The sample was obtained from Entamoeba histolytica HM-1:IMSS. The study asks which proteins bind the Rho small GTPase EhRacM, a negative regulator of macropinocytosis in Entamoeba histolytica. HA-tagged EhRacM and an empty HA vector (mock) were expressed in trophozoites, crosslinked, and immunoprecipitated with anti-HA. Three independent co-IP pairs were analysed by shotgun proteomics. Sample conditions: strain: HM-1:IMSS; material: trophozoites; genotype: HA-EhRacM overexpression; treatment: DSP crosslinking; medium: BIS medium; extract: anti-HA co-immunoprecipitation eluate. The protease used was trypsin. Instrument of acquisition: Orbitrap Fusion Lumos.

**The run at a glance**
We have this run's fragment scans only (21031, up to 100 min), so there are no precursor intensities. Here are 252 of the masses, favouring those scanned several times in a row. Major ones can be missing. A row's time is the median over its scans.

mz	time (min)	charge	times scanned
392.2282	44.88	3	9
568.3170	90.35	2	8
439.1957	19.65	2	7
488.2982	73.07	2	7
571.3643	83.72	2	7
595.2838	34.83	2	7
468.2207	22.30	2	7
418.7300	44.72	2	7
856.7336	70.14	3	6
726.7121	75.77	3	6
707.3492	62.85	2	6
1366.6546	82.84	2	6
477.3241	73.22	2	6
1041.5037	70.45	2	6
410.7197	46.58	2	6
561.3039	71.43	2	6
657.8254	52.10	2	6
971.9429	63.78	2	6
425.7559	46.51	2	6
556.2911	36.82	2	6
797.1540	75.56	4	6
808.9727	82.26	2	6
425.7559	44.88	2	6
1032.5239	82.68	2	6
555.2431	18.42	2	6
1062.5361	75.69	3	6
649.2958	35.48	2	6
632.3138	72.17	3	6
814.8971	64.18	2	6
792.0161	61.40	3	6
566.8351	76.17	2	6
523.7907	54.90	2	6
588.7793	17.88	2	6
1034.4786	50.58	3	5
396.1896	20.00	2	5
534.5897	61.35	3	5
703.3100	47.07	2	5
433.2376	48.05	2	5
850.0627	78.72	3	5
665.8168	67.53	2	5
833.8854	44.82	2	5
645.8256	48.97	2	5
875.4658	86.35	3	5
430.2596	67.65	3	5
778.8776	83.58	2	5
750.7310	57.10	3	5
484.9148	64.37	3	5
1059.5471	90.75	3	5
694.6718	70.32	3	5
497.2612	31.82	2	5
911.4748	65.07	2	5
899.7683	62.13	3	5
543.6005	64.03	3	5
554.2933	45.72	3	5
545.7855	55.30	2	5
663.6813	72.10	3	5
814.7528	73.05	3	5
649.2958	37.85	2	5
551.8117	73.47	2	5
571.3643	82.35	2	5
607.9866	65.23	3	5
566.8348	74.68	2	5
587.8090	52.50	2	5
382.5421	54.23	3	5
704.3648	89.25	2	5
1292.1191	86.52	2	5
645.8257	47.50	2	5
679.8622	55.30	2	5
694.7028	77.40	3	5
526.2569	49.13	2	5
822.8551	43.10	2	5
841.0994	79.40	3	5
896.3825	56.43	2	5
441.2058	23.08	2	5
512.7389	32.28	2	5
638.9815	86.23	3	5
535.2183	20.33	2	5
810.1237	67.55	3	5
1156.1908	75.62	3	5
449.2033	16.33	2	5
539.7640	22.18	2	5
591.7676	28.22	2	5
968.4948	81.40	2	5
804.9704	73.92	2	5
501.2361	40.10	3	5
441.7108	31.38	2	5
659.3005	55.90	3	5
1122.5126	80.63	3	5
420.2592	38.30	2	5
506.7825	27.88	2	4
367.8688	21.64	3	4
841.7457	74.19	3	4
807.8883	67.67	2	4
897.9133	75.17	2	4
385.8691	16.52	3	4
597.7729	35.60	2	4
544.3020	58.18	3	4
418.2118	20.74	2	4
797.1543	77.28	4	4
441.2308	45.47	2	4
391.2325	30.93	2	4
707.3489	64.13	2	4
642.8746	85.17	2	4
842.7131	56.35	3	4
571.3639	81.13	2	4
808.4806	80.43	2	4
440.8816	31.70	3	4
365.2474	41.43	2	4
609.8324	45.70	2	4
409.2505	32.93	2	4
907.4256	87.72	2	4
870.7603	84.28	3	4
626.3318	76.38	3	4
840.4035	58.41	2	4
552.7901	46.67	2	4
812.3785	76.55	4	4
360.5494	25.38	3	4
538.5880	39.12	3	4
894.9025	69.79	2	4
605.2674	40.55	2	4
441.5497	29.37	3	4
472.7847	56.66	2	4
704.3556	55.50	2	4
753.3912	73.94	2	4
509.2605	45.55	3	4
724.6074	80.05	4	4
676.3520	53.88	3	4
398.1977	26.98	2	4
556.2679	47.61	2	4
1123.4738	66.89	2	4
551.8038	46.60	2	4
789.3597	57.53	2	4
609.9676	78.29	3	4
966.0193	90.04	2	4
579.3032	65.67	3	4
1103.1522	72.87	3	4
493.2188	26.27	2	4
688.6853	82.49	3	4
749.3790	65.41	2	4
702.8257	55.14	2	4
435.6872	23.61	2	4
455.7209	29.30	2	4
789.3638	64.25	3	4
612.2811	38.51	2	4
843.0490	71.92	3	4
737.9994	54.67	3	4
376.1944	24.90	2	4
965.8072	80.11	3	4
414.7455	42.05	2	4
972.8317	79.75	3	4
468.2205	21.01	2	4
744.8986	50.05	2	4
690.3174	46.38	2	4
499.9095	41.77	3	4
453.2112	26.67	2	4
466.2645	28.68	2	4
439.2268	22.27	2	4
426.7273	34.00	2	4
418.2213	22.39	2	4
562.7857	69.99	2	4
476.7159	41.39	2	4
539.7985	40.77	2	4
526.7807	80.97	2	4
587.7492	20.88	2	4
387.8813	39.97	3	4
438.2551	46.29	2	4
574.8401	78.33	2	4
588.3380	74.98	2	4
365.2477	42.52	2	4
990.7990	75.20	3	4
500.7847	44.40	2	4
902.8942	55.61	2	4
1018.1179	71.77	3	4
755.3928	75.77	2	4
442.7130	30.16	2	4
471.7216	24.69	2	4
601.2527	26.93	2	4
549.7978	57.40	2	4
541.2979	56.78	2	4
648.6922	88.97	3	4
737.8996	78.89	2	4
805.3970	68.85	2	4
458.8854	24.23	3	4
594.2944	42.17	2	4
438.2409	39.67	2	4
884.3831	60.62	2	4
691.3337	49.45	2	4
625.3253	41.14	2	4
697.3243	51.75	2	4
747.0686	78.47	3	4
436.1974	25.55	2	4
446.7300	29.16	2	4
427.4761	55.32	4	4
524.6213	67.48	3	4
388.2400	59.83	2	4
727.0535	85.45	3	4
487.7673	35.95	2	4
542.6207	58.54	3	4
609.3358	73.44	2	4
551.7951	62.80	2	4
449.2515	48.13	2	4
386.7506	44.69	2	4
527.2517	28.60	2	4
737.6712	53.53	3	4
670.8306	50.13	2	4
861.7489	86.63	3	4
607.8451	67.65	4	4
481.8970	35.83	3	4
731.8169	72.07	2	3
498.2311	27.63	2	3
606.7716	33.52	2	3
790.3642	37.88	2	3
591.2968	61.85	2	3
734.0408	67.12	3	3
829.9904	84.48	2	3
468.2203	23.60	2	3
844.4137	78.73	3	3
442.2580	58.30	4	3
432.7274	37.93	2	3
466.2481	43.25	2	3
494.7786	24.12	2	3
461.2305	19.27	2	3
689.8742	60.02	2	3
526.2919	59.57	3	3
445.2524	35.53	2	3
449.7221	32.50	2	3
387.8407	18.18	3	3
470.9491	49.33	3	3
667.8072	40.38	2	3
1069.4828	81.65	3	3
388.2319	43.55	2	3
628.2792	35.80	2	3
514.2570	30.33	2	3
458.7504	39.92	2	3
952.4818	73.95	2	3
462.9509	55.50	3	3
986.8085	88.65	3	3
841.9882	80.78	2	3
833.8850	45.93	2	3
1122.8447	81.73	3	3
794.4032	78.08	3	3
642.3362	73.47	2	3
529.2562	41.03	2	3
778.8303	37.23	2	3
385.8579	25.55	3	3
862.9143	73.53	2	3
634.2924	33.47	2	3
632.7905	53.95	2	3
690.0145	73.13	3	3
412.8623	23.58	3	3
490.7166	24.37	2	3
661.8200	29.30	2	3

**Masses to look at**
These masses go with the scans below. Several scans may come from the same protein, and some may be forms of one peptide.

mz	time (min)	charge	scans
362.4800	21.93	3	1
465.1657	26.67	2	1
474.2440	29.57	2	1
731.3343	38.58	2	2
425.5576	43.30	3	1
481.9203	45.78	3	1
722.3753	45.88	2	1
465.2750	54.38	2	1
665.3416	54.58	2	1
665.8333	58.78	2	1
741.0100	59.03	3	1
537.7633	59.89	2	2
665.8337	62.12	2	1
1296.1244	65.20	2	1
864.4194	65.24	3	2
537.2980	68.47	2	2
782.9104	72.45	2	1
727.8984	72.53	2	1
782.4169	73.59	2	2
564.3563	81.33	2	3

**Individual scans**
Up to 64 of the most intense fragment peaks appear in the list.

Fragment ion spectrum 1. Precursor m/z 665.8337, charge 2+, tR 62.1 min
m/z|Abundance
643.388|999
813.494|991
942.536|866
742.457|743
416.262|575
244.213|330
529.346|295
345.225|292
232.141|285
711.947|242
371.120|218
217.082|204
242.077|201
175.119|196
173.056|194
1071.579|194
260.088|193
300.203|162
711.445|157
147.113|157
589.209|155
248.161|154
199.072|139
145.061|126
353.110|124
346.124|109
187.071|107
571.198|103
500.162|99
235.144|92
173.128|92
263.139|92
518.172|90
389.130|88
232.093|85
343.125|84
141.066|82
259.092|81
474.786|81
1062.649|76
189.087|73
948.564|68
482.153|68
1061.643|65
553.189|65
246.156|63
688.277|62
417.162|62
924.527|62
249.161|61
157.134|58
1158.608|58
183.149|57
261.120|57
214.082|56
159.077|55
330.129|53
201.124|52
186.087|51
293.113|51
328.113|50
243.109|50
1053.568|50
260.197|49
First choice: N[Deamidated]GSEEAVNIALGR, 0.99
Protein: ENTH domain-containing protein (EHI_176980, C4LY23)
Peak annotations: [(145.061, "a2"), (173.056, "b2"), (175.119, "y1"), (189.087, "internal-SE-CO"), (199.072, "internal-SE-H2O"), (217.082, "internal-SE"), (232.093, "a3"), (232.141, "y2"), (242.077, "b3-H2O"), (259.092, "internal-EE"), (260.088, "b3"), (328.113, "internal-SEE-H2O"), (330.129, "internal-EEA"), (345.225, "y3"), (346.124, "internal-SEE"), (371.120, "b4-H2O"), (389.130, "b4"), (416.262, "y4"), (417.162, "internal-SEEA"), (500.162, "b5-H2O"), (518.172, "b5"), (529.346, "y5"), (571.198, "b6-H2O"), (589.209, "b6"), (643.388, "y6"), (688.277, "b7"), (742.457, "y7"), (813.494, "y8"), (924.527, "y9-H2O"), (942.536, "y9"), (1053.568, "y10-H2O"), (1071.579, "y10"), (1158.608, "y11")]

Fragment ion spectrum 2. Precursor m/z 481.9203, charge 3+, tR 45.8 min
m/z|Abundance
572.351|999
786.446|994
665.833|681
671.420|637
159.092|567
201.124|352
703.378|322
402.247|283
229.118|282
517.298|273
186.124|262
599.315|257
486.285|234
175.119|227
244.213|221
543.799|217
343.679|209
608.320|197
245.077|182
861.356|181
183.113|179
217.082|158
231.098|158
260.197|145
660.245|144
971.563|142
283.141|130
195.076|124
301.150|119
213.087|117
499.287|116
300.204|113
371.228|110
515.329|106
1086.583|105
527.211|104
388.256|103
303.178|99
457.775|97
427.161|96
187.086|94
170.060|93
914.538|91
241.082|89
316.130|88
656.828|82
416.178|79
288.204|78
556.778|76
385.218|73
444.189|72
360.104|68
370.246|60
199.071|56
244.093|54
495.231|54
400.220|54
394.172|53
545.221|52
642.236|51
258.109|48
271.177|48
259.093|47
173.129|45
First choice: IDEDGKDVGINIR, 0.99
Protein: ENTH domain-containing protein (EHI_176980, C4LY23)
Peak annotations: [(175.119, "y1"), (186.124, "internal-GK"), (201.124, "a2"), (217.082, "internal-DE-CO"), (229.118, "b2"), (245.077, "internal-DE"), (271.177, "y2-NH3"), (288.204, "y2"), (301.150, "internal-DGK"), (360.104, "internal-DED"), (385.218, "y3-NH3"), (400.220, "internal-GKDV"), (402.247, "y3"), (416.178, "internal-DGKD"), (457.775, "y8(2+)"), (486.285, "y9(2+)"), (515.329, "y4"), (543.799, "y10(2+)"), (572.351, "y5"), (599.315, "y11-H2O(2+)"), (608.320, "y11(2+)"), (656.828, "y12-H2O(2+)"), (665.833, "y12(2+)"), (671.420, "y6"), (786.446, "y7"), (914.538, "y8"), (971.563, "y9"), (1086.583, "y10")]

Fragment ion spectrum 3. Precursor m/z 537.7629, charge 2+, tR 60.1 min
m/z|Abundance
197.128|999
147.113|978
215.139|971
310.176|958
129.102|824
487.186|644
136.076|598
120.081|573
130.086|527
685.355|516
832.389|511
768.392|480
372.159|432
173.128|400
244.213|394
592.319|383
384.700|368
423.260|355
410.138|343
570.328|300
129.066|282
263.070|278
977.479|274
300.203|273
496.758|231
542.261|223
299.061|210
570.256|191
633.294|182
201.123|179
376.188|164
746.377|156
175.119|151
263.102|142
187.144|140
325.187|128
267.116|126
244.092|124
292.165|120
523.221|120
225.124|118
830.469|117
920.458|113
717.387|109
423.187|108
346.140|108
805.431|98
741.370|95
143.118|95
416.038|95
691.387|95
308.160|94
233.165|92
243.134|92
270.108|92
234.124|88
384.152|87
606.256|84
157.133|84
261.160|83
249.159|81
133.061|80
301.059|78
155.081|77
First choice: EIM[Oxidation]DFLYK, 0.99
Protein: ENTH domain-containing protein (EHI_176980, C4LY23)
Peak annotations: [(120.081, "immonium F"), (129.102, "y1-H2O"), (130.086, "y1-NH3"), (136.076, "immonium Y"), (147.113, "y1"), (215.139, "a2"), (225.124, "b2-H2O"), (233.165, "internal-FL-CO"), (243.134, "b2"), (261.160, "internal-FL"), (263.070, "internal-M[Oxidation]D"), (263.102, "internal-DF"), (292.165, "y2-H2O"), (310.176, "y2"), (372.159, "b3-H2O"), (376.188, "internal-DFL"), (410.138, "internal-M[Oxidation]DF"), (423.260, "y3"), (487.186, "b4-H2O"), (523.221, "internal-IM[Oxidation]DF"), (570.328, "y4"), (685.355, "y5"), (768.392, "y6-CH4SO"), (832.389, "y6")]

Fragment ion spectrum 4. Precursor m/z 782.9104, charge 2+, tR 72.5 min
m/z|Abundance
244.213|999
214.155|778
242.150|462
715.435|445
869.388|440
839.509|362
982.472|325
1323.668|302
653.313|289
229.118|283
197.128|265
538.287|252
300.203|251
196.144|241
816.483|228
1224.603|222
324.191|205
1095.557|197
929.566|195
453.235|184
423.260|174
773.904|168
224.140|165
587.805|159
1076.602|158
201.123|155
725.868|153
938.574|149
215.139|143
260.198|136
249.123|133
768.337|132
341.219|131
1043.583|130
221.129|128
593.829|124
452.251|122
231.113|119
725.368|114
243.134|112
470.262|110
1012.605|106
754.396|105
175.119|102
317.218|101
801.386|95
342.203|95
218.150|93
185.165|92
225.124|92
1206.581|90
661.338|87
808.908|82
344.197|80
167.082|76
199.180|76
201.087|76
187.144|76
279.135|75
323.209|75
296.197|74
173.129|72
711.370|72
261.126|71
First choice: QIVELLTDN[Deamidated]DYLK, 0.99
Protein: ENTH domain-containing protein (EHI_176980, C4LY23)
Peak annotations: [(187.144, "internal-LT-CO"), (197.128, "internal-LT-H2O"), (201.123, "internal-VE-CO"), (214.155, "a2"), (215.139, "internal-LT"), (224.140, "b2-H2O"), (225.124, "b2-NH3"), (229.118, "internal-VE"), (242.150, "b2"), (243.134, "internal-EL"), (260.198, "y2"), (323.209, "b3-H2O"), (324.191, "b3-NH3"), (341.219, "b3"), (342.203, "internal-IVE"), (423.260, "y3"), (452.251, "b4-H2O"), (453.235, "b4-NH3"), (470.262, "b4"), (538.287, "y4"), (653.313, "y5"), (768.337, "y6"), (773.904, "precursor-H2O(2+)"), (869.388, "y7"), (982.472, "y8"), (1095.557, "y9"), (1206.581, "y10-H2O"), (1224.603, "y10"), (1323.668, "y11")]

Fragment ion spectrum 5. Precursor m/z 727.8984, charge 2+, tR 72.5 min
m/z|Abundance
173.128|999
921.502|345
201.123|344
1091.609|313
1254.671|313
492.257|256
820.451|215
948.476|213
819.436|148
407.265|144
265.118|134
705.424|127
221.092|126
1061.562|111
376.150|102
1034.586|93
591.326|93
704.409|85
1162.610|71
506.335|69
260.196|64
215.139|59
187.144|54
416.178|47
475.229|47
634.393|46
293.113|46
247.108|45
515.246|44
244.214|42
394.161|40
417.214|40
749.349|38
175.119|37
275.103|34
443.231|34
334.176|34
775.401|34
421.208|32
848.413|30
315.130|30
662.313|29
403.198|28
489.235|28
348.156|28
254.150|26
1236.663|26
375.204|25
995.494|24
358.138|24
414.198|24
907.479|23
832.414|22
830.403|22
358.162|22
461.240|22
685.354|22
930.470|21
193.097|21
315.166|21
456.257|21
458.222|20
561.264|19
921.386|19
First choice: TVYGLTDAQVFLK, 0.99
Protein: ENTH domain-containing protein (EHI_176980, C4LY23)
Peak annotations: [(173.128, "a2"), (187.144, "internal-LT-CO"), (193.097, "internal-YG-CO"), (201.123, "b2"), (215.139, "internal-LT"), (221.092, "internal-YG"), (260.196, "y2"), (315.130, "internal-DAQ"), (334.176, "internal-YGL"), (375.204, "internal-QVF"), (403.198, "b4-H2O"), (407.265, "y3"), (414.198, "internal-DAQV"), (416.178, "internal-TDAQ"), (421.208, "b4"), (506.335, "y4"), (634.393, "y5"), (705.424, "y6"), (820.451, "y7"), (921.502, "y8"), (1034.586, "y9"), (1091.609, "y10"), (1236.663, "y11-H2O"), (1254.671, "y11")]
Probable co-eluting peptide: EYTLEDIVPGYR, charge 2, m/z 727.86; its peaks: y1 175.119, b2 293.113, b3 394.161, y4 492.257, y5 591.326, y6 704.409, y7 819.436, y8 948.476, y9 1061.562, y10 1162.610

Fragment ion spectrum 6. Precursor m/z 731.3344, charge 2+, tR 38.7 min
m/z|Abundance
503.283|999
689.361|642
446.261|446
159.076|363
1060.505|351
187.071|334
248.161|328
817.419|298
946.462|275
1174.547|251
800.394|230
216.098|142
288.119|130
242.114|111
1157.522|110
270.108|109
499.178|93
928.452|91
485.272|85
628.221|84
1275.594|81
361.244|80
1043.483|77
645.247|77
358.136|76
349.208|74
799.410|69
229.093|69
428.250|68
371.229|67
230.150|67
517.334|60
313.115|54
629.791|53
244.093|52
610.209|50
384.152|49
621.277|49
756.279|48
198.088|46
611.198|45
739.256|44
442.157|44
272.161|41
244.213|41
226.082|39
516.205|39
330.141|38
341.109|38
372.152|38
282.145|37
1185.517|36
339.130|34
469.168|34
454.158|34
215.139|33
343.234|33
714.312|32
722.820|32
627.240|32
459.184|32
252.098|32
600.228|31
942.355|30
First choice: DATNNEQWGPTTK, 0.99
Protein: ENTH domain-containing protein (EHI_176980, C4LY23)
Peak annotations: [(159.076, "a2"), (187.071, "b2"), (198.088, "internal-TN-H2O"), (216.098, "internal-TN"), (226.082, "internal-NE-H2O"), (229.093, "internal-NN"), (230.150, "y2-H2O"), (244.093, "internal-NE"), (248.161, "y2"), (270.108, "b3-H2O"), (288.119, "b3"), (330.141, "internal-TNN"), (349.208, "y3"), (358.136, "internal-NNE"), (372.152, "internal-NEQ"), (384.152, "b4-H2O"), (428.250, "y4-H2O"), (446.261, "y4"), (459.184, "internal-TNNE"), (485.272, "y5-H2O"), (499.178, "b5-NH3"), (503.283, "y5"), (516.205, "b5"), (627.240, "b6-H2O"), (628.221, "b6-NH3"), (629.791, "y11-NH3(2+)"), (645.247, "b6"), (689.361, "y6"), (722.820, "precursor-NH3(2+)"), (756.279, "b7-NH3"), (799.410, "y7-H2O"), (800.394, "y7-NH3"), (817.419, "y7"), (928.452, "y8-H2O"), (942.355, "b8-NH3"), (946.462, "y8"), (1043.483, "y9-NH3"), (1060.505, "y9"), (1157.522, "y10-NH3"), (1174.547, "y10"), (1275.594, "y11")]

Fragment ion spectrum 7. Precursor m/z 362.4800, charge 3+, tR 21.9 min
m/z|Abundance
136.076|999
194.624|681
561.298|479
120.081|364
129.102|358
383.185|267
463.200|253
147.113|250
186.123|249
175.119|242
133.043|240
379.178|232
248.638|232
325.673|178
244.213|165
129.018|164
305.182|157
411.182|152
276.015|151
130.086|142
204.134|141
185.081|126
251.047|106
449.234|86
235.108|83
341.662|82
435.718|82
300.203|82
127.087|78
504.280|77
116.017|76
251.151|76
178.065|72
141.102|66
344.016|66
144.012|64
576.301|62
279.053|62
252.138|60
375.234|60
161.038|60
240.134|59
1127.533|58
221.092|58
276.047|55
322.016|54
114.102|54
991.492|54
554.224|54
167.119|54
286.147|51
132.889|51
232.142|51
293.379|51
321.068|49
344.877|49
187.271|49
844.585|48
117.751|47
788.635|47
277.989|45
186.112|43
First choice: C[Carbamidomethyl]C[Carbamidomethyl]DFDGRR, 0.99
Protein: Uncharacterized protein (EHI_004880, C4M083)
Peak annotations: [(120.081, "immonium F"), (133.043, "a1"), (175.119, "y1"), (186.112, "y3-NH3(2+)"), (194.624, "y3(2+)"), (252.138, "y4(2+)"), (321.068, "b2"), (325.673, "y5(2+)"), (383.185, "y6(2+)"), (463.200, "y7(2+)")]

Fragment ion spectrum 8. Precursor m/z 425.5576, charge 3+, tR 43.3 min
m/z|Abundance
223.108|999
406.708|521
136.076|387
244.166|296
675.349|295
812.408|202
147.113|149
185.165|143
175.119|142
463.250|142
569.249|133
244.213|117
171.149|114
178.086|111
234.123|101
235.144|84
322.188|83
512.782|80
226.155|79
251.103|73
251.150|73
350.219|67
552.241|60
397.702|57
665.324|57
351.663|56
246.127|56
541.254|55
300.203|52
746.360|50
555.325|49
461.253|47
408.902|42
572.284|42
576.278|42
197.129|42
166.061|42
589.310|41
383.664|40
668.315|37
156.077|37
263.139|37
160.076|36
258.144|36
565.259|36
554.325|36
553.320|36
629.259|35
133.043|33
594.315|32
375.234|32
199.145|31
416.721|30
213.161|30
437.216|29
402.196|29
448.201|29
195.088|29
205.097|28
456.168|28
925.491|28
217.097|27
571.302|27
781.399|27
First choice: SYVIHGTC[Carbamidomethyl]LPK, 0.99
Protein: Uncharacterized protein (EHI_004880, C4M083)
Peak annotations: [(133.043, "immonium C(cam)"), (136.076, "immonium Y"), (147.113, "y1"), (185.165, "internal-VI-CO"), (195.088, "internal-HG"), (213.161, "internal-VI"), (223.108, "a2"), (226.155, "y2-H2O"), (235.144, "internal-YV-CO"), (244.166, "y2"), (251.103, "b2"), (251.150, "internal-IH"), (263.139, "internal-YV"), (350.219, "internal-VIH"), (397.702, "y7-H2O(2+)"), (406.708, "y7(2+)"), (456.168, "internal-HGTC[Carbamidomethyl]"), (512.782, "y9(2+)"), (594.315, "y10(2+)"), (675.349, "y6"), (812.408, "y7"), (925.491, "y8")]

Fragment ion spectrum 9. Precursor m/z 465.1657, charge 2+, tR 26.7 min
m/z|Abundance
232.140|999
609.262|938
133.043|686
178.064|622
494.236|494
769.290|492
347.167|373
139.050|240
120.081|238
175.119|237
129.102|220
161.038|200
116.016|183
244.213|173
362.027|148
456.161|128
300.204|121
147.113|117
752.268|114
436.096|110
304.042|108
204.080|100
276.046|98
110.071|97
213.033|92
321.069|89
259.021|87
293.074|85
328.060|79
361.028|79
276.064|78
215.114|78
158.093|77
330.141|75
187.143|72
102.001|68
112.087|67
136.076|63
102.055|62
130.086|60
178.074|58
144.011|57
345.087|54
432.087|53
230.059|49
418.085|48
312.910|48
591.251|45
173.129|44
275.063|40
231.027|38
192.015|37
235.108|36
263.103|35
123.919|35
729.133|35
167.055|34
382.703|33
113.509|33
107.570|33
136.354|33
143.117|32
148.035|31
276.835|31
First choice: C[Carbamidomethyl]C[Carbamidomethyl]DFDGR, 0.99
Protein: Uncharacterized protein (EHI_004880, C4M083)
Peak annotations: [(112.087, "immonium R-NH3"), (120.081, "immonium F"), (133.043, "a1"), (158.093, "y1-NH3"), (175.119, "y1"), (215.114, "y2-NH3"), (232.140, "y2"), (235.108, "internal-DF-CO"), (263.103, "internal-DF"), (276.064, "internal-C[Carbamidomethyl]D"), (293.074, "a2"), (321.069, "b2"), (330.141, "y3-NH3"), (347.167, "y3"), (418.085, "b3-H2O"), (436.096, "b3"), (456.161, "precursor-H2O(2+)"), (494.236, "y4"), (591.251, "y5-H2O"), (609.262, "y5"), (752.268, "y6-NH3"), (769.290, "y6")]

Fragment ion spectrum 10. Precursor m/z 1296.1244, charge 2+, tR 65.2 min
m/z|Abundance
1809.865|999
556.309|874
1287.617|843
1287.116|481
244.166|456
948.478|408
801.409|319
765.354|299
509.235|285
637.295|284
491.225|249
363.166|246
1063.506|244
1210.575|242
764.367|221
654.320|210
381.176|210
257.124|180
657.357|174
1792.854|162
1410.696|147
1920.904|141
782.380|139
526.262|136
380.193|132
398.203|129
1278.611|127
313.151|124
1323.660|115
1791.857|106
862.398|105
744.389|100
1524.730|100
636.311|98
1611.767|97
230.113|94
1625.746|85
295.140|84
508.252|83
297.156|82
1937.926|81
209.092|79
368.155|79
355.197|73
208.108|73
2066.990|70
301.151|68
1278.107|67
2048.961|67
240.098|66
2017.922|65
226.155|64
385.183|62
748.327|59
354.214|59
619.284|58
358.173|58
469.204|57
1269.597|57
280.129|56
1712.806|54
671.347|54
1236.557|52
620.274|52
First choice: QPATQQQPTSNSLFDFGSTPSQPK, 0.99
Protein: ENTH domain-containing protein (EHI_176980, C4LY23)
Peak annotations: [(208.108, "b2-H2O"), (209.092, "b2-NH3"), (226.155, "y2-H2O"), (230.113, "internal-TQ"), (244.166, "y2"), (257.124, "internal-QQ"), (280.129, "b3-NH3"), (295.140, "internal-PSQ-H2O"), (297.156, "b3"), (301.151, "internal-ATQ"), (313.151, "internal-PSQ"), (354.214, "y3-H2O"), (355.197, "y3-NH3"), (358.173, "internal-TQQ"), (380.193, "b4-H2O"), (381.176, "b4-NH3"), (385.183, "internal-QQQ"), (398.203, "b4"), (508.252, "b5-H2O"), (509.235, "b5-NH3"), (526.262, "b5"), (556.309, "y5"), (636.311, "b6-H2O"), (637.295, "b6-NH3"), (654.320, "b6"), (657.357, "y6"), (744.389, "y7"), (764.367, "b7-H2O"), (765.354, "b7-NH3"), (782.380, "b7"), (801.409, "y8"), (862.398, "b8-NH3"), (948.478, "y9"), (1063.506, "y10"), (1210.575, "y11"), (1287.116, "precursor-H2O(2+)"), (1287.617, "precursor-NH3(2+)"), (1323.660, "y12"), (1410.696, "y13"), (1524.730, "y14"), (1611.767, "y15"), (1625.746, "b15-H2O"), (1712.806, "y16"), (1791.857, "y17-H2O"), (1792.854, "y17-NH3"), (1809.865, "y17"), (1920.904, "y18-NH3"), (1937.926, "y18"), (2017.922, "b19-H2O"), (2048.961, "y19-NH3")]

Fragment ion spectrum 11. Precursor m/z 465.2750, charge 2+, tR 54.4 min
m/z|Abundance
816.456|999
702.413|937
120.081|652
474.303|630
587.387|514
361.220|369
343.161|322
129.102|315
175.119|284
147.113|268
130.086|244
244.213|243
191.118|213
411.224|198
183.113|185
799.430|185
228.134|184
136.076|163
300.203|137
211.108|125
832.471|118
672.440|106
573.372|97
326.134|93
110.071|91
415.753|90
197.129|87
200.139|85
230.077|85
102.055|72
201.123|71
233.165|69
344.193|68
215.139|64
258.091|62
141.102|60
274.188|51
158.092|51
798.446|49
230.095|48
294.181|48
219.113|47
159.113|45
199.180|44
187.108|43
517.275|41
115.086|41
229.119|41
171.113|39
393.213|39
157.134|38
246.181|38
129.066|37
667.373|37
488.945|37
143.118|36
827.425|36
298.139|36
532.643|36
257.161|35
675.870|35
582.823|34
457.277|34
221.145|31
First choice: INDLLSVR, 0.99
Protein: Uncharacterized protein (EHI_004880, C4M083)
Peak annotations: [(158.092, "y1-NH3"), (159.113, "internal-SV-CO"), (175.119, "y1"), (183.113, "internal-LS-H2O"), (187.108, "internal-SV"), (200.139, "a2"), (201.123, "internal-LS"), (211.108, "b2-NH3"), (228.134, "b2"), (229.119, "internal-DL"), (230.077, "internal-ND"), (257.161, "y2-NH3"), (274.188, "y2"), (326.134, "b3-NH3"), (343.161, "b3"), (344.193, "y3-NH3"), (361.220, "y3"), (457.277, "y4-NH3"), (474.303, "y4"), (587.387, "y5"), (702.413, "y6"), (798.446, "y7-H2O"), (799.430, "y7-NH3"), (816.456, "y7")]

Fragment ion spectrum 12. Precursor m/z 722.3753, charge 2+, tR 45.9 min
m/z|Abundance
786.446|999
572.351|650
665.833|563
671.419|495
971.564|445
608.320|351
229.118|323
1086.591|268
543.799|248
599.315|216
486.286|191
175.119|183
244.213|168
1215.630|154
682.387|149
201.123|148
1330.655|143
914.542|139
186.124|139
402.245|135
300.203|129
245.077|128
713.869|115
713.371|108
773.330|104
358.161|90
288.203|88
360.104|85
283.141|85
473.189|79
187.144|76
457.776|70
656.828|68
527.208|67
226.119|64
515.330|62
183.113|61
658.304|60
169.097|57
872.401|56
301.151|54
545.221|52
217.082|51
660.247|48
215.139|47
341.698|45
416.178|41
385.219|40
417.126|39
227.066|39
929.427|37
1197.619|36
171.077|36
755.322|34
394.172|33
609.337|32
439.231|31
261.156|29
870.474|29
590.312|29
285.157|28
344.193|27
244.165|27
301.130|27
The same neutral mass as scan 2, in a different charge state and at about the same time. The peaks in common include that scan's y8, y8(2+), y9, y9(2+), y10, y10(2+), y11(2+) and y12(2+).
First choice: IDEDGKDVGINIR, 0.99
Protein: ENTH domain-containing protein (EHI_176980, C4LY23)
Peak annotations: [(175.119, "y1"), (186.124, "internal-GK"), (201.123, "a2"), (217.082, "internal-DE-CO"), (227.066, "internal-DE-H2O"), (229.118, "b2"), (245.077, "internal-DE"), (285.157, "internal-GIN"), (288.203, "y2"), (301.151, "internal-DGK"), (358.161, "b3"), (360.104, "internal-DED"), (385.219, "y3-NH3"), (402.245, "y3"), (416.178, "internal-DGKD"), (417.126, "internal-DEDG"), (457.776, "y8(2+)"), (473.189, "b4"), (486.286, "y9(2+)"), (515.330, "y4"), (543.799, "y10(2+)"), (572.351, "y5"), (599.315, "y11-H2O(2+)"), (608.320, "y11(2+)"), (656.828, "y12-H2O(2+)"), (658.304, "b6"), (665.833, "y12(2+)"), (671.419, "y6"), (713.371, "precursor-H2O(2+)"), (713.869, "precursor-NH3(2+)"), (755.322, "b7-H2O"), (773.330, "b7"), (786.446, "y7"), (872.401, "b8"), (914.542, "y8"), (929.427, "b9"), (971.564, "y9"), (1086.591, "y10"), (1197.619, "y11-H2O"), (1215.630, "y11"), (1330.655, "y12")]

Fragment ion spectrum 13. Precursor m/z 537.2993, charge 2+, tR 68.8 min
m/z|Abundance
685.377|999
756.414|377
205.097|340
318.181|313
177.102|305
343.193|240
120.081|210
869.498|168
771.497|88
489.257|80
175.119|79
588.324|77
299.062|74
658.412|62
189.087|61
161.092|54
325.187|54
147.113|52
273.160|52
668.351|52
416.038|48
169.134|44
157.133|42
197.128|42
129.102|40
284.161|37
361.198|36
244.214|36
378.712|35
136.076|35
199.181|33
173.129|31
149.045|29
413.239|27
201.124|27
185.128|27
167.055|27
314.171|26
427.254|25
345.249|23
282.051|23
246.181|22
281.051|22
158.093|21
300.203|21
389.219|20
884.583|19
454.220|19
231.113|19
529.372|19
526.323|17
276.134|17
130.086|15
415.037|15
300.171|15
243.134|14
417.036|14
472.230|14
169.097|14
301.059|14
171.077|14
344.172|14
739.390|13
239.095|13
First choice: GFLAPVQWR, 0.99
Protein: Uncharacterized protein (EHI_004880, C4M083)
Peak annotations: [(120.081, "immonium F"), (157.133, "internal-LA-CO"), (158.093, "y1-NH3"), (169.097, "internal-AP"), (169.134, "internal-PV-CO"), (175.119, "y1"), (177.102, "a2"), (185.128, "internal-LA"), (197.128, "internal-PV"), (205.097, "b2"), (300.171, "b3-H2O"), (318.181, "b3"), (325.187, "internal-PVQ"), (343.193, "y5(2+)"), (344.172, "y2-NH3"), (361.198, "y2"), (378.712, "y6(2+)"), (389.219, "b4"), (472.230, "y3-NH3"), (489.257, "y3"), (588.324, "y4"), (668.351, "y5-NH3"), (685.377, "y5"), (739.390, "y6-NH3"), (756.414, "y6"), (869.498, "y7")]

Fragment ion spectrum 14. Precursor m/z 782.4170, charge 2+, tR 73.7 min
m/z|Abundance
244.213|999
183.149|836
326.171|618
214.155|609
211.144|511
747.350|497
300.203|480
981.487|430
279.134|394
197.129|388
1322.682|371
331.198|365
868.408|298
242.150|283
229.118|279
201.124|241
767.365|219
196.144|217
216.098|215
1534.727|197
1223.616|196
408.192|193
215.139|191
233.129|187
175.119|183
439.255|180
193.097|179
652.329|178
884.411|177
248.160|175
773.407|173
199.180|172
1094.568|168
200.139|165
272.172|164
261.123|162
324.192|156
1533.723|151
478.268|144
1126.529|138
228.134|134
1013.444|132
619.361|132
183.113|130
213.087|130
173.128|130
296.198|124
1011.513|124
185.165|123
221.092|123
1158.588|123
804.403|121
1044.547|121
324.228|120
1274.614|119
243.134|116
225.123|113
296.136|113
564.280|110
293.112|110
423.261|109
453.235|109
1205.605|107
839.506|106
Relative to scan 4, the neutral mass is about 0.99 Da lighter. The peaks in common include that scan's b2 and y3. Shifted by that mass: scan 4's y5 to 652.329, y6 to 767.365, y7 to 868.408, y8 to 981.487, y9 to 1094.568.
First choice: QIVELLTDNDYLK, 0.99
Protein: ENTH domain-containing protein (EHI_176980, C4LY23)
Peak annotations: [(214.155, "a2"), (225.123, "b2-NH3"), (242.150, "b2"), (324.192, "b3-NH3"), (423.261, "y3"), (453.235, "b4-NH3"), (652.329, "y5"), (767.365, "y6"), (773.407, "precursor-H2O(2+)"), (868.408, "y7"), (981.487, "y8"), (1094.568, "y9"), (1205.605, "y10-H2O"), (1223.616, "y10"), (1322.682, "y11")]

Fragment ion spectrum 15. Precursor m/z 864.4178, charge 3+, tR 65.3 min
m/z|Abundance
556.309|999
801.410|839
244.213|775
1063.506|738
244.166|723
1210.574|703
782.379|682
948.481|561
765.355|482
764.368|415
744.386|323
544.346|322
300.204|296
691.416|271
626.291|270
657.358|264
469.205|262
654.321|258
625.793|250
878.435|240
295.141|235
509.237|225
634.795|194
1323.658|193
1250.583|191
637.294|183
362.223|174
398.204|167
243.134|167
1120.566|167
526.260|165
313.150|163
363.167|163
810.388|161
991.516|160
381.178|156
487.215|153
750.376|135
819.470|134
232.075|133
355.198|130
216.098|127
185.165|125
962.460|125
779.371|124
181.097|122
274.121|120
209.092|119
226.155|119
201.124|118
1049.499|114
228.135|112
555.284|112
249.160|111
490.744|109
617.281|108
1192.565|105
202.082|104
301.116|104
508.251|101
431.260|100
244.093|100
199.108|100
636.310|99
The same neutral mass as scan 10, at another charge and at about the same time. Recurring here: that scan's y5, y6, y7, y8, y9, y10, y11 and y12.
First choice: QPATQQQPTSNSLFDFGSTPSQPK, 0.99
Protein: ENTH domain-containing protein (EHI_176980, C4LY23)
Peak annotations: [(181.097, "internal-PT-H2O"), (199.108, "internal-PT"), (201.124, "internal-SL"), (202.082, "internal-SN"), (209.092, "b2-NH3"), (216.098, "internal-SQ"), (226.155, "y2-H2O"), (244.166, "y2"), (295.141, "internal-PSQ-H2O"), (313.150, "internal-PSQ"), (355.198, "y3-NH3"), (381.178, "b4-NH3"), (398.204, "b4"), (487.215, "internal-PTSNS"), (508.251, "b5-H2O"), (509.237, "b5-NH3"), (526.260, "b5"), (556.309, "y5"), (636.310, "b6-H2O"), (637.294, "b6-NH3"), (654.321, "b6"), (657.358, "y6"), (744.386, "y7"), (764.368, "b7-H2O"), (765.355, "b7-NH3"), (782.379, "b7"), (801.410, "y8"), (948.481, "y9"), (1049.499, "b10-H2O"), (1063.506, "y10"), (1192.565, "y11-H2O"), (1210.574, "y11"), (1250.583, "b12-H2O"), (1323.658, "y12")]

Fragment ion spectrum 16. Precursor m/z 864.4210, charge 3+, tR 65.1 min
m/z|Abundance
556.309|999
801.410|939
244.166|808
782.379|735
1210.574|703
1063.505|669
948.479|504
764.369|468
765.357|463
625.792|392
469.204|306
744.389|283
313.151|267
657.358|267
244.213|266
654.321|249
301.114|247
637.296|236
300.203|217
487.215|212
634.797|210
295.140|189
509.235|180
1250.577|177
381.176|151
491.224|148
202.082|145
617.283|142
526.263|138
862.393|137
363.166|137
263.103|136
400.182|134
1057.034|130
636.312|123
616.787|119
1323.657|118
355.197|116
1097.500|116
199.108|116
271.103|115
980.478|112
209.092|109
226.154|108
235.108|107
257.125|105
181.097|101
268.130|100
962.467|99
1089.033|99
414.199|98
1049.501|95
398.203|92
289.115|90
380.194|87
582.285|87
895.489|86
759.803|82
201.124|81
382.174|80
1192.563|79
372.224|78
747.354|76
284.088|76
Same neutral mass as scan 10, in a different charge state and at about the same time. The peaks in common include that scan's y5, y6, y7, y8, y9, y10, y11 and y12.
First choice: QPATQQQPTSNSLFDFGSTPSQPK, 0.99
Protein: ENTH domain-containing protein (EHI_176980, C4LY23)
Peak annotations: [(181.097, "internal-PT-H2O"), (199.108, "internal-PT"), (201.124, "internal-SL"), (202.082, "internal-SN"), (209.092, "b2-NH3"), (226.154, "y2-H2O"), (235.108, "internal-FD-CO"), (244.166, "y2"), (257.125, "internal-QQ"), (263.103, "internal-FD"), (271.103, "internal-SNS-H2O"), (289.115, "internal-SNS"), (295.140, "internal-PSQ-H2O"), (313.151, "internal-PSQ"), (355.197, "y3-NH3"), (372.224, "y3"), (380.194, "b4-H2O"), (381.176, "b4-NH3"), (398.203, "b4"), (400.182, "internal-PTSN"), (414.199, "internal-QPTS"), (487.215, "internal-PTSNS"), (509.235, "b5-NH3"), (526.263, "b5"), (556.309, "y5"), (636.312, "b6-H2O"), (637.296, "b6-NH3"), (654.321, "b6"), (657.358, "y6"), (744.389, "y7"), (764.369, "b7-H2O"), (765.357, "b7-NH3"), (782.379, "b7"), (801.410, "y8"), (948.479, "y9"), (962.467, "b9-H2O"), (980.478, "b9"), (1049.501, "b10-H2O"), (1063.505, "y10"), (1192.563, "y11-H2O"), (1210.574, "y11"), (1250.577, "b12-H2O"), (1323.657, "y12")]

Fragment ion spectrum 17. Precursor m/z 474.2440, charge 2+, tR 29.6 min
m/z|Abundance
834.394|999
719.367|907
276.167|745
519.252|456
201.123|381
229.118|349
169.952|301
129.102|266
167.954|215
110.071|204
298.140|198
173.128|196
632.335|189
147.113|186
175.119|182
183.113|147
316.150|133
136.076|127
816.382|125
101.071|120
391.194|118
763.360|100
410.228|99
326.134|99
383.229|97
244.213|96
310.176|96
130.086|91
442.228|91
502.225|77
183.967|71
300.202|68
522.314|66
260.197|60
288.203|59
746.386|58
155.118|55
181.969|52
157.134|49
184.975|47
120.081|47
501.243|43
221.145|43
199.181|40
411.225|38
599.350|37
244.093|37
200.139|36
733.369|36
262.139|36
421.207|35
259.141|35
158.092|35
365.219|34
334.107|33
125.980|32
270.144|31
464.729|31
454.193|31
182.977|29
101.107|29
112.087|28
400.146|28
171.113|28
First choice: IDSIQDTR, 0.99
Protein: ENTH domain-containing protein (EHI_176980, C4LY23)
Peak annotations: [(101.071, "immonium Q"), (112.087, "immonium R-NH3"), (158.092, "y1-NH3"), (175.119, "y1"), (201.123, "a2"), (229.118, "b2"), (244.093, "internal-QD"), (259.141, "y2-NH3"), (276.167, "y2"), (298.140, "b3-H2O"), (316.150, "b3"), (391.194, "y3"), (411.225, "b4-H2O"), (501.243, "y4-H2O"), (502.225, "y4-NH3"), (519.252, "y4"), (632.335, "y5"), (719.367, "y6"), (816.382, "y7-H2O"), (834.394, "y7")]

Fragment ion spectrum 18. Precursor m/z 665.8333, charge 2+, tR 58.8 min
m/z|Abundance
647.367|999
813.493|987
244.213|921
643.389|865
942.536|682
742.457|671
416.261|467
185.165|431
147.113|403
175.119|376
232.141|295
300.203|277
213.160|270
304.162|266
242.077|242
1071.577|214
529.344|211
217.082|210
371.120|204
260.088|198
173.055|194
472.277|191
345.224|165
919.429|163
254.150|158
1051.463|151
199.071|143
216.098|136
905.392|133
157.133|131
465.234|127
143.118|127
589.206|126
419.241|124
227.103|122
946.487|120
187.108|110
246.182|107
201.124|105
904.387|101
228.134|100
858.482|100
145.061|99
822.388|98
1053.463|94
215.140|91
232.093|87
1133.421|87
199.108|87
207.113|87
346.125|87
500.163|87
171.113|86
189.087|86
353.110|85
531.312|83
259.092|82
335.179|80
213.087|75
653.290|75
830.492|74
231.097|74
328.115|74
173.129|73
The same precursor as scan 1, but 3 min earlier. Shared peaks include scan 1's y3, y4, y5, y6, y7, y8, y9 and y10.
First choice: N[Deamidated]GSEEAVNIALGR, 0.99
Protein: ENTH domain-containing protein (EHI_176980, C4LY23)
Peak annotations: [(143.118, "internal-AV-CO"), (145.061, "a2"), (171.113, "internal-AV"), (173.055, "b2"), (175.119, "y1"), (189.087, "internal-SE-CO"), (199.071, "internal-SE-H2O"), (217.082, "internal-SE"), (228.134, "internal-NI"), (231.097, "internal-EE-CO"), (232.093, "a3"), (232.141, "y2"), (242.077, "b3-H2O"), (259.092, "internal-EE"), (260.088, "b3"), (328.115, "internal-SEE-H2O"), (345.224, "y3"), (346.125, "internal-SEE"), (371.120, "b4-H2O"), (416.261, "y4"), (500.163, "b5-H2O"), (529.344, "y5"), (589.206, "b6"), (643.389, "y6"), (742.457, "y7"), (813.493, "y8"), (942.536, "y9"), (1071.577, "y10")]

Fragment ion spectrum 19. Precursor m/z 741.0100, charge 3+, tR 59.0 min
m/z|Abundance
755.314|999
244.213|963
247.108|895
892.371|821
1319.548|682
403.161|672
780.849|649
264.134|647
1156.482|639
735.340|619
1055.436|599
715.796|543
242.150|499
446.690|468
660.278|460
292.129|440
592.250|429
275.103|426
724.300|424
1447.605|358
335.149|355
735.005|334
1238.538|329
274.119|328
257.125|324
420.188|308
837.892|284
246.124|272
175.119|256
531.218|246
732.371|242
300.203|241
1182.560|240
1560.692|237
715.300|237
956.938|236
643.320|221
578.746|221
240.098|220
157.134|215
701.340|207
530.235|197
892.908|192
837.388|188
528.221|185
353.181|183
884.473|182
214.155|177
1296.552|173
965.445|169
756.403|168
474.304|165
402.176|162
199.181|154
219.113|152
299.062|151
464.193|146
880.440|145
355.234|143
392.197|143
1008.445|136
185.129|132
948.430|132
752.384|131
First choice: QYQQIIQYTYHYQEC[Carbamidomethyl]R, 0.99
Protein: ENTH domain-containing protein (EHI_176980, C4LY23)
Peak annotations: [(175.119, "y1"), (214.155, "internal-QI-CO"), (242.150, "internal-QI"), (257.125, "internal-QQ"), (264.134, "a2"), (274.119, "b2-H2O"), (275.103, "b2-NH3"), (292.129, "b2"), (335.149, "y2"), (355.234, "internal-QII"), (392.197, "a3"), (402.176, "b3-H2O"), (403.161, "b3-NH3"), (420.188, "b3"), (446.690, "y6(2+)"), (464.193, "y3"), (528.221, "y7(2+)"), (530.235, "b4-H2O"), (531.218, "b4-NH3"), (578.746, "y8(2+)"), (592.250, "y4"), (643.320, "b5-H2O"), (660.278, "y9(2+)"), (715.300, "y10-H2O(2+)"), (715.796, "y10-NH3(2+)"), (724.300, "y10(2+)"), (735.005, "precursor-H2O(3+)"), (735.340, "precursor-NH3(3+)"), (755.314, "y5"), (756.403, "b6-H2O"), (780.849, "y11(2+)"), (837.388, "y12(2+)"), (837.892, "y12(2+) iso1"), (892.371, "y6"), (892.908, "y13-NH3(2+)"), (956.938, "y14-NH3(2+)"), (965.445, "y14(2+)"), (1055.436, "y7"), (1156.482, "y8"), (1319.548, "y9"), (1447.605, "y10"), (1560.692, "y11")]

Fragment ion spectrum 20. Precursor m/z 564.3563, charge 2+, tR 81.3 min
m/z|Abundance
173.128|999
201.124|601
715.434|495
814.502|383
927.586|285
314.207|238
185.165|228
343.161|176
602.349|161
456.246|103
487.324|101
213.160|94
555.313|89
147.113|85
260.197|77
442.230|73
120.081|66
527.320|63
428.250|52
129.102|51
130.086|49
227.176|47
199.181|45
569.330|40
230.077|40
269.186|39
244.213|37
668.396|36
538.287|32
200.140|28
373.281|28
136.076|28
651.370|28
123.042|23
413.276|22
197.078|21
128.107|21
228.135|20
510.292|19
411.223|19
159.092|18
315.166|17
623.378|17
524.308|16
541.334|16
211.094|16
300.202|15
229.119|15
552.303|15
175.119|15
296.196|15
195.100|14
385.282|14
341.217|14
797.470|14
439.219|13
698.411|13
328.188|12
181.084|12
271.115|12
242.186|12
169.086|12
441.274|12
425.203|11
First choice: SLLVLDNILK, 0.99
Protein: ENTH domain-containing protein (EHI_176980, C4LY23)
Peak annotations: [(129.102, "y1-H2O"), (130.086, "y1-NH3"), (147.113, "y1"), (173.128, "a2"), (185.165, "internal-LV-CO"), (199.181, "internal-LL-CO"), (200.140, "internal-NI-CO"), (201.124, "b2"), (213.160, "internal-LV"), (227.176, "internal-LL"), (228.135, "internal-NI"), (229.119, "internal-LD"), (230.077, "internal-DN"), (242.186, "y2-H2O"), (260.197, "y2"), (296.196, "b3-H2O"), (314.207, "b3"), (328.188, "internal-VLD"), (341.217, "internal-NIL"), (343.161, "internal-LDN"), (373.281, "y3"), (385.282, "a4"), (413.276, "b4"), (441.274, "internal-LVLD"), (442.230, "internal-VLDN"), (456.246, "internal-LDNI"), (487.324, "y4"), (602.349, "y5"), (623.378, "b6-H2O"), (698.411, "y6-NH3"), (715.434, "y6"), (797.470, "y7-NH3"), (814.502, "y7"), (927.586, "y8")]

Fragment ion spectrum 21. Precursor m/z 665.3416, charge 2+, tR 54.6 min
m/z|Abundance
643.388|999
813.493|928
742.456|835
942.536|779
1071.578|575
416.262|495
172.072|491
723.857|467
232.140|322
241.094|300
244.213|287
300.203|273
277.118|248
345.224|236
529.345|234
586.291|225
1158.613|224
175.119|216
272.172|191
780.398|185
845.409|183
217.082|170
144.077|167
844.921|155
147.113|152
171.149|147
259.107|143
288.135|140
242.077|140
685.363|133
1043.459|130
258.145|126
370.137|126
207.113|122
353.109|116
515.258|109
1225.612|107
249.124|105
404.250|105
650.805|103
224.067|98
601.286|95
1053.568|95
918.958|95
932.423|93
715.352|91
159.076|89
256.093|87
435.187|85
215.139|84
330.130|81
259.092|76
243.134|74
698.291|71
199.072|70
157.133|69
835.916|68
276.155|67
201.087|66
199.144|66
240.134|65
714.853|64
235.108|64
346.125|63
Against scan 18, the neutral mass is about 0.98 Da lighter. The peaks in common include that scan's y3, y4, y5, y6, y7, y8, y9 and y10. Moved by the same mass: scan 18's b2 to 172.072, b3 to 259.107.
First choice: NGSEEAVNIALGR, 0.99
Protein: ENTH domain-containing protein (EHI_176980, C4LY23)
Peak annotations: [(144.077, "a2"), (172.072, "b2"), (175.119, "y1"), (199.072, "internal-SE-H2O"), (201.087, "internal-EA"), (217.082, "internal-SE"), (232.140, "y2"), (241.094, "b3-H2O"), (242.077, "b3-NH3"), (259.092, "internal-EE"), (259.107, "b3"), (330.130, "internal-EEA"), (345.224, "y3"), (346.125, "internal-SEE"), (370.137, "b4-H2O"), (416.262, "y4"), (529.345, "y5"), (643.388, "y6"), (742.456, "y7"), (813.493, "y8"), (942.536, "y9"), (1053.568, "y10-H2O"), (1071.578, "y10"), (1158.613, "y11")]

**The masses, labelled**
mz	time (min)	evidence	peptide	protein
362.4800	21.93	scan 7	C[Carbamidomethyl]C[Carbamidomethyl]DFDGRR	Uncharacterized protein (C4M083)
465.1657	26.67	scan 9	C[Carbamidomethyl]C[Carbamidomethyl]DFDGR	Uncharacterized protein (C4M083)
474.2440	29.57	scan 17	IDSIQDTR	ENTH domain-containing protein (C4LY23)
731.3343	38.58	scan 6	DATNNEQWGPTTK	ENTH domain-containing protein (C4LY23)
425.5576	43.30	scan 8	SYVIHGTC[Carbamidomethyl]LPK	Uncharacterized protein (C4M083)
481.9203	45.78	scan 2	IDEDGKDVGINIR	ENTH domain-containing protein (C4LY23)
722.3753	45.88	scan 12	IDEDGKDVGINIR	ENTH domain-containing protein (C4LY23)
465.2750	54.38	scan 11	INDLLSVR	Uncharacterized protein (C4M083)
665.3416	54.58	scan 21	NGSEEAVNIALGR	ENTH domain-containing protein (C4LY23)
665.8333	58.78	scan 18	N[Deamidated]GSEEAVNIALGR	ENTH domain-containing protein (C4LY23)
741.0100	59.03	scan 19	QYQQIIQYTYHYQEC[Carbamidomethyl]R	ENTH domain-containing protein (C4LY23)
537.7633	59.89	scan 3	EIM[Oxidation]DFLYK	ENTH domain-containing protein (C4LY23)
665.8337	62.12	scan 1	N[Deamidated]GSEEAVNIALGR	ENTH domain-containing protein (C4LY23)
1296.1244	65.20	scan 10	QPATQQQPTSNSLFDFGSTPSQPK	ENTH domain-containing protein (C4LY23)
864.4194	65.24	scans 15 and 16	QPATQQQPTSNSLFDFGSTPSQPK	ENTH domain-containing protein (C4LY23)
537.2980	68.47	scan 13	GFLAPVQWR	Uncharacterized protein (C4M083)
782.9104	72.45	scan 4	QIVELLTDN[Deamidated]DYLK	ENTH domain-containing protein (C4LY23)
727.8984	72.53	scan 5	TVYGLTDAQVFLK	ENTH domain-containing protein (C4LY23)
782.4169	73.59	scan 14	QIVELLTDNDYLK	ENTH domain-containing protein (C4LY23)
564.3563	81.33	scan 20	SLLVLDNILK	ENTH domain-containing protein (C4LY23)

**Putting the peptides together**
- Scans 1, 2, 3, 4, 5, 6, 10, 12, 14, 15, 16, 17, 18, 19, 20 and 21: 10 peptides of ENTH domain-containing protein (EHI_176980, C4LY23). These scans cover residues 11-60, 75-97, 110-122, 127-139, 305-328 and 400-407 of its 423 residues.
- Scans 7, 8, 9, 11 and 13: 5 peptides of Uncharacterized protein (EHI_004880, C4M083). These scans cover residues 74-81, 118-128 and 171-187 of its 245 residues.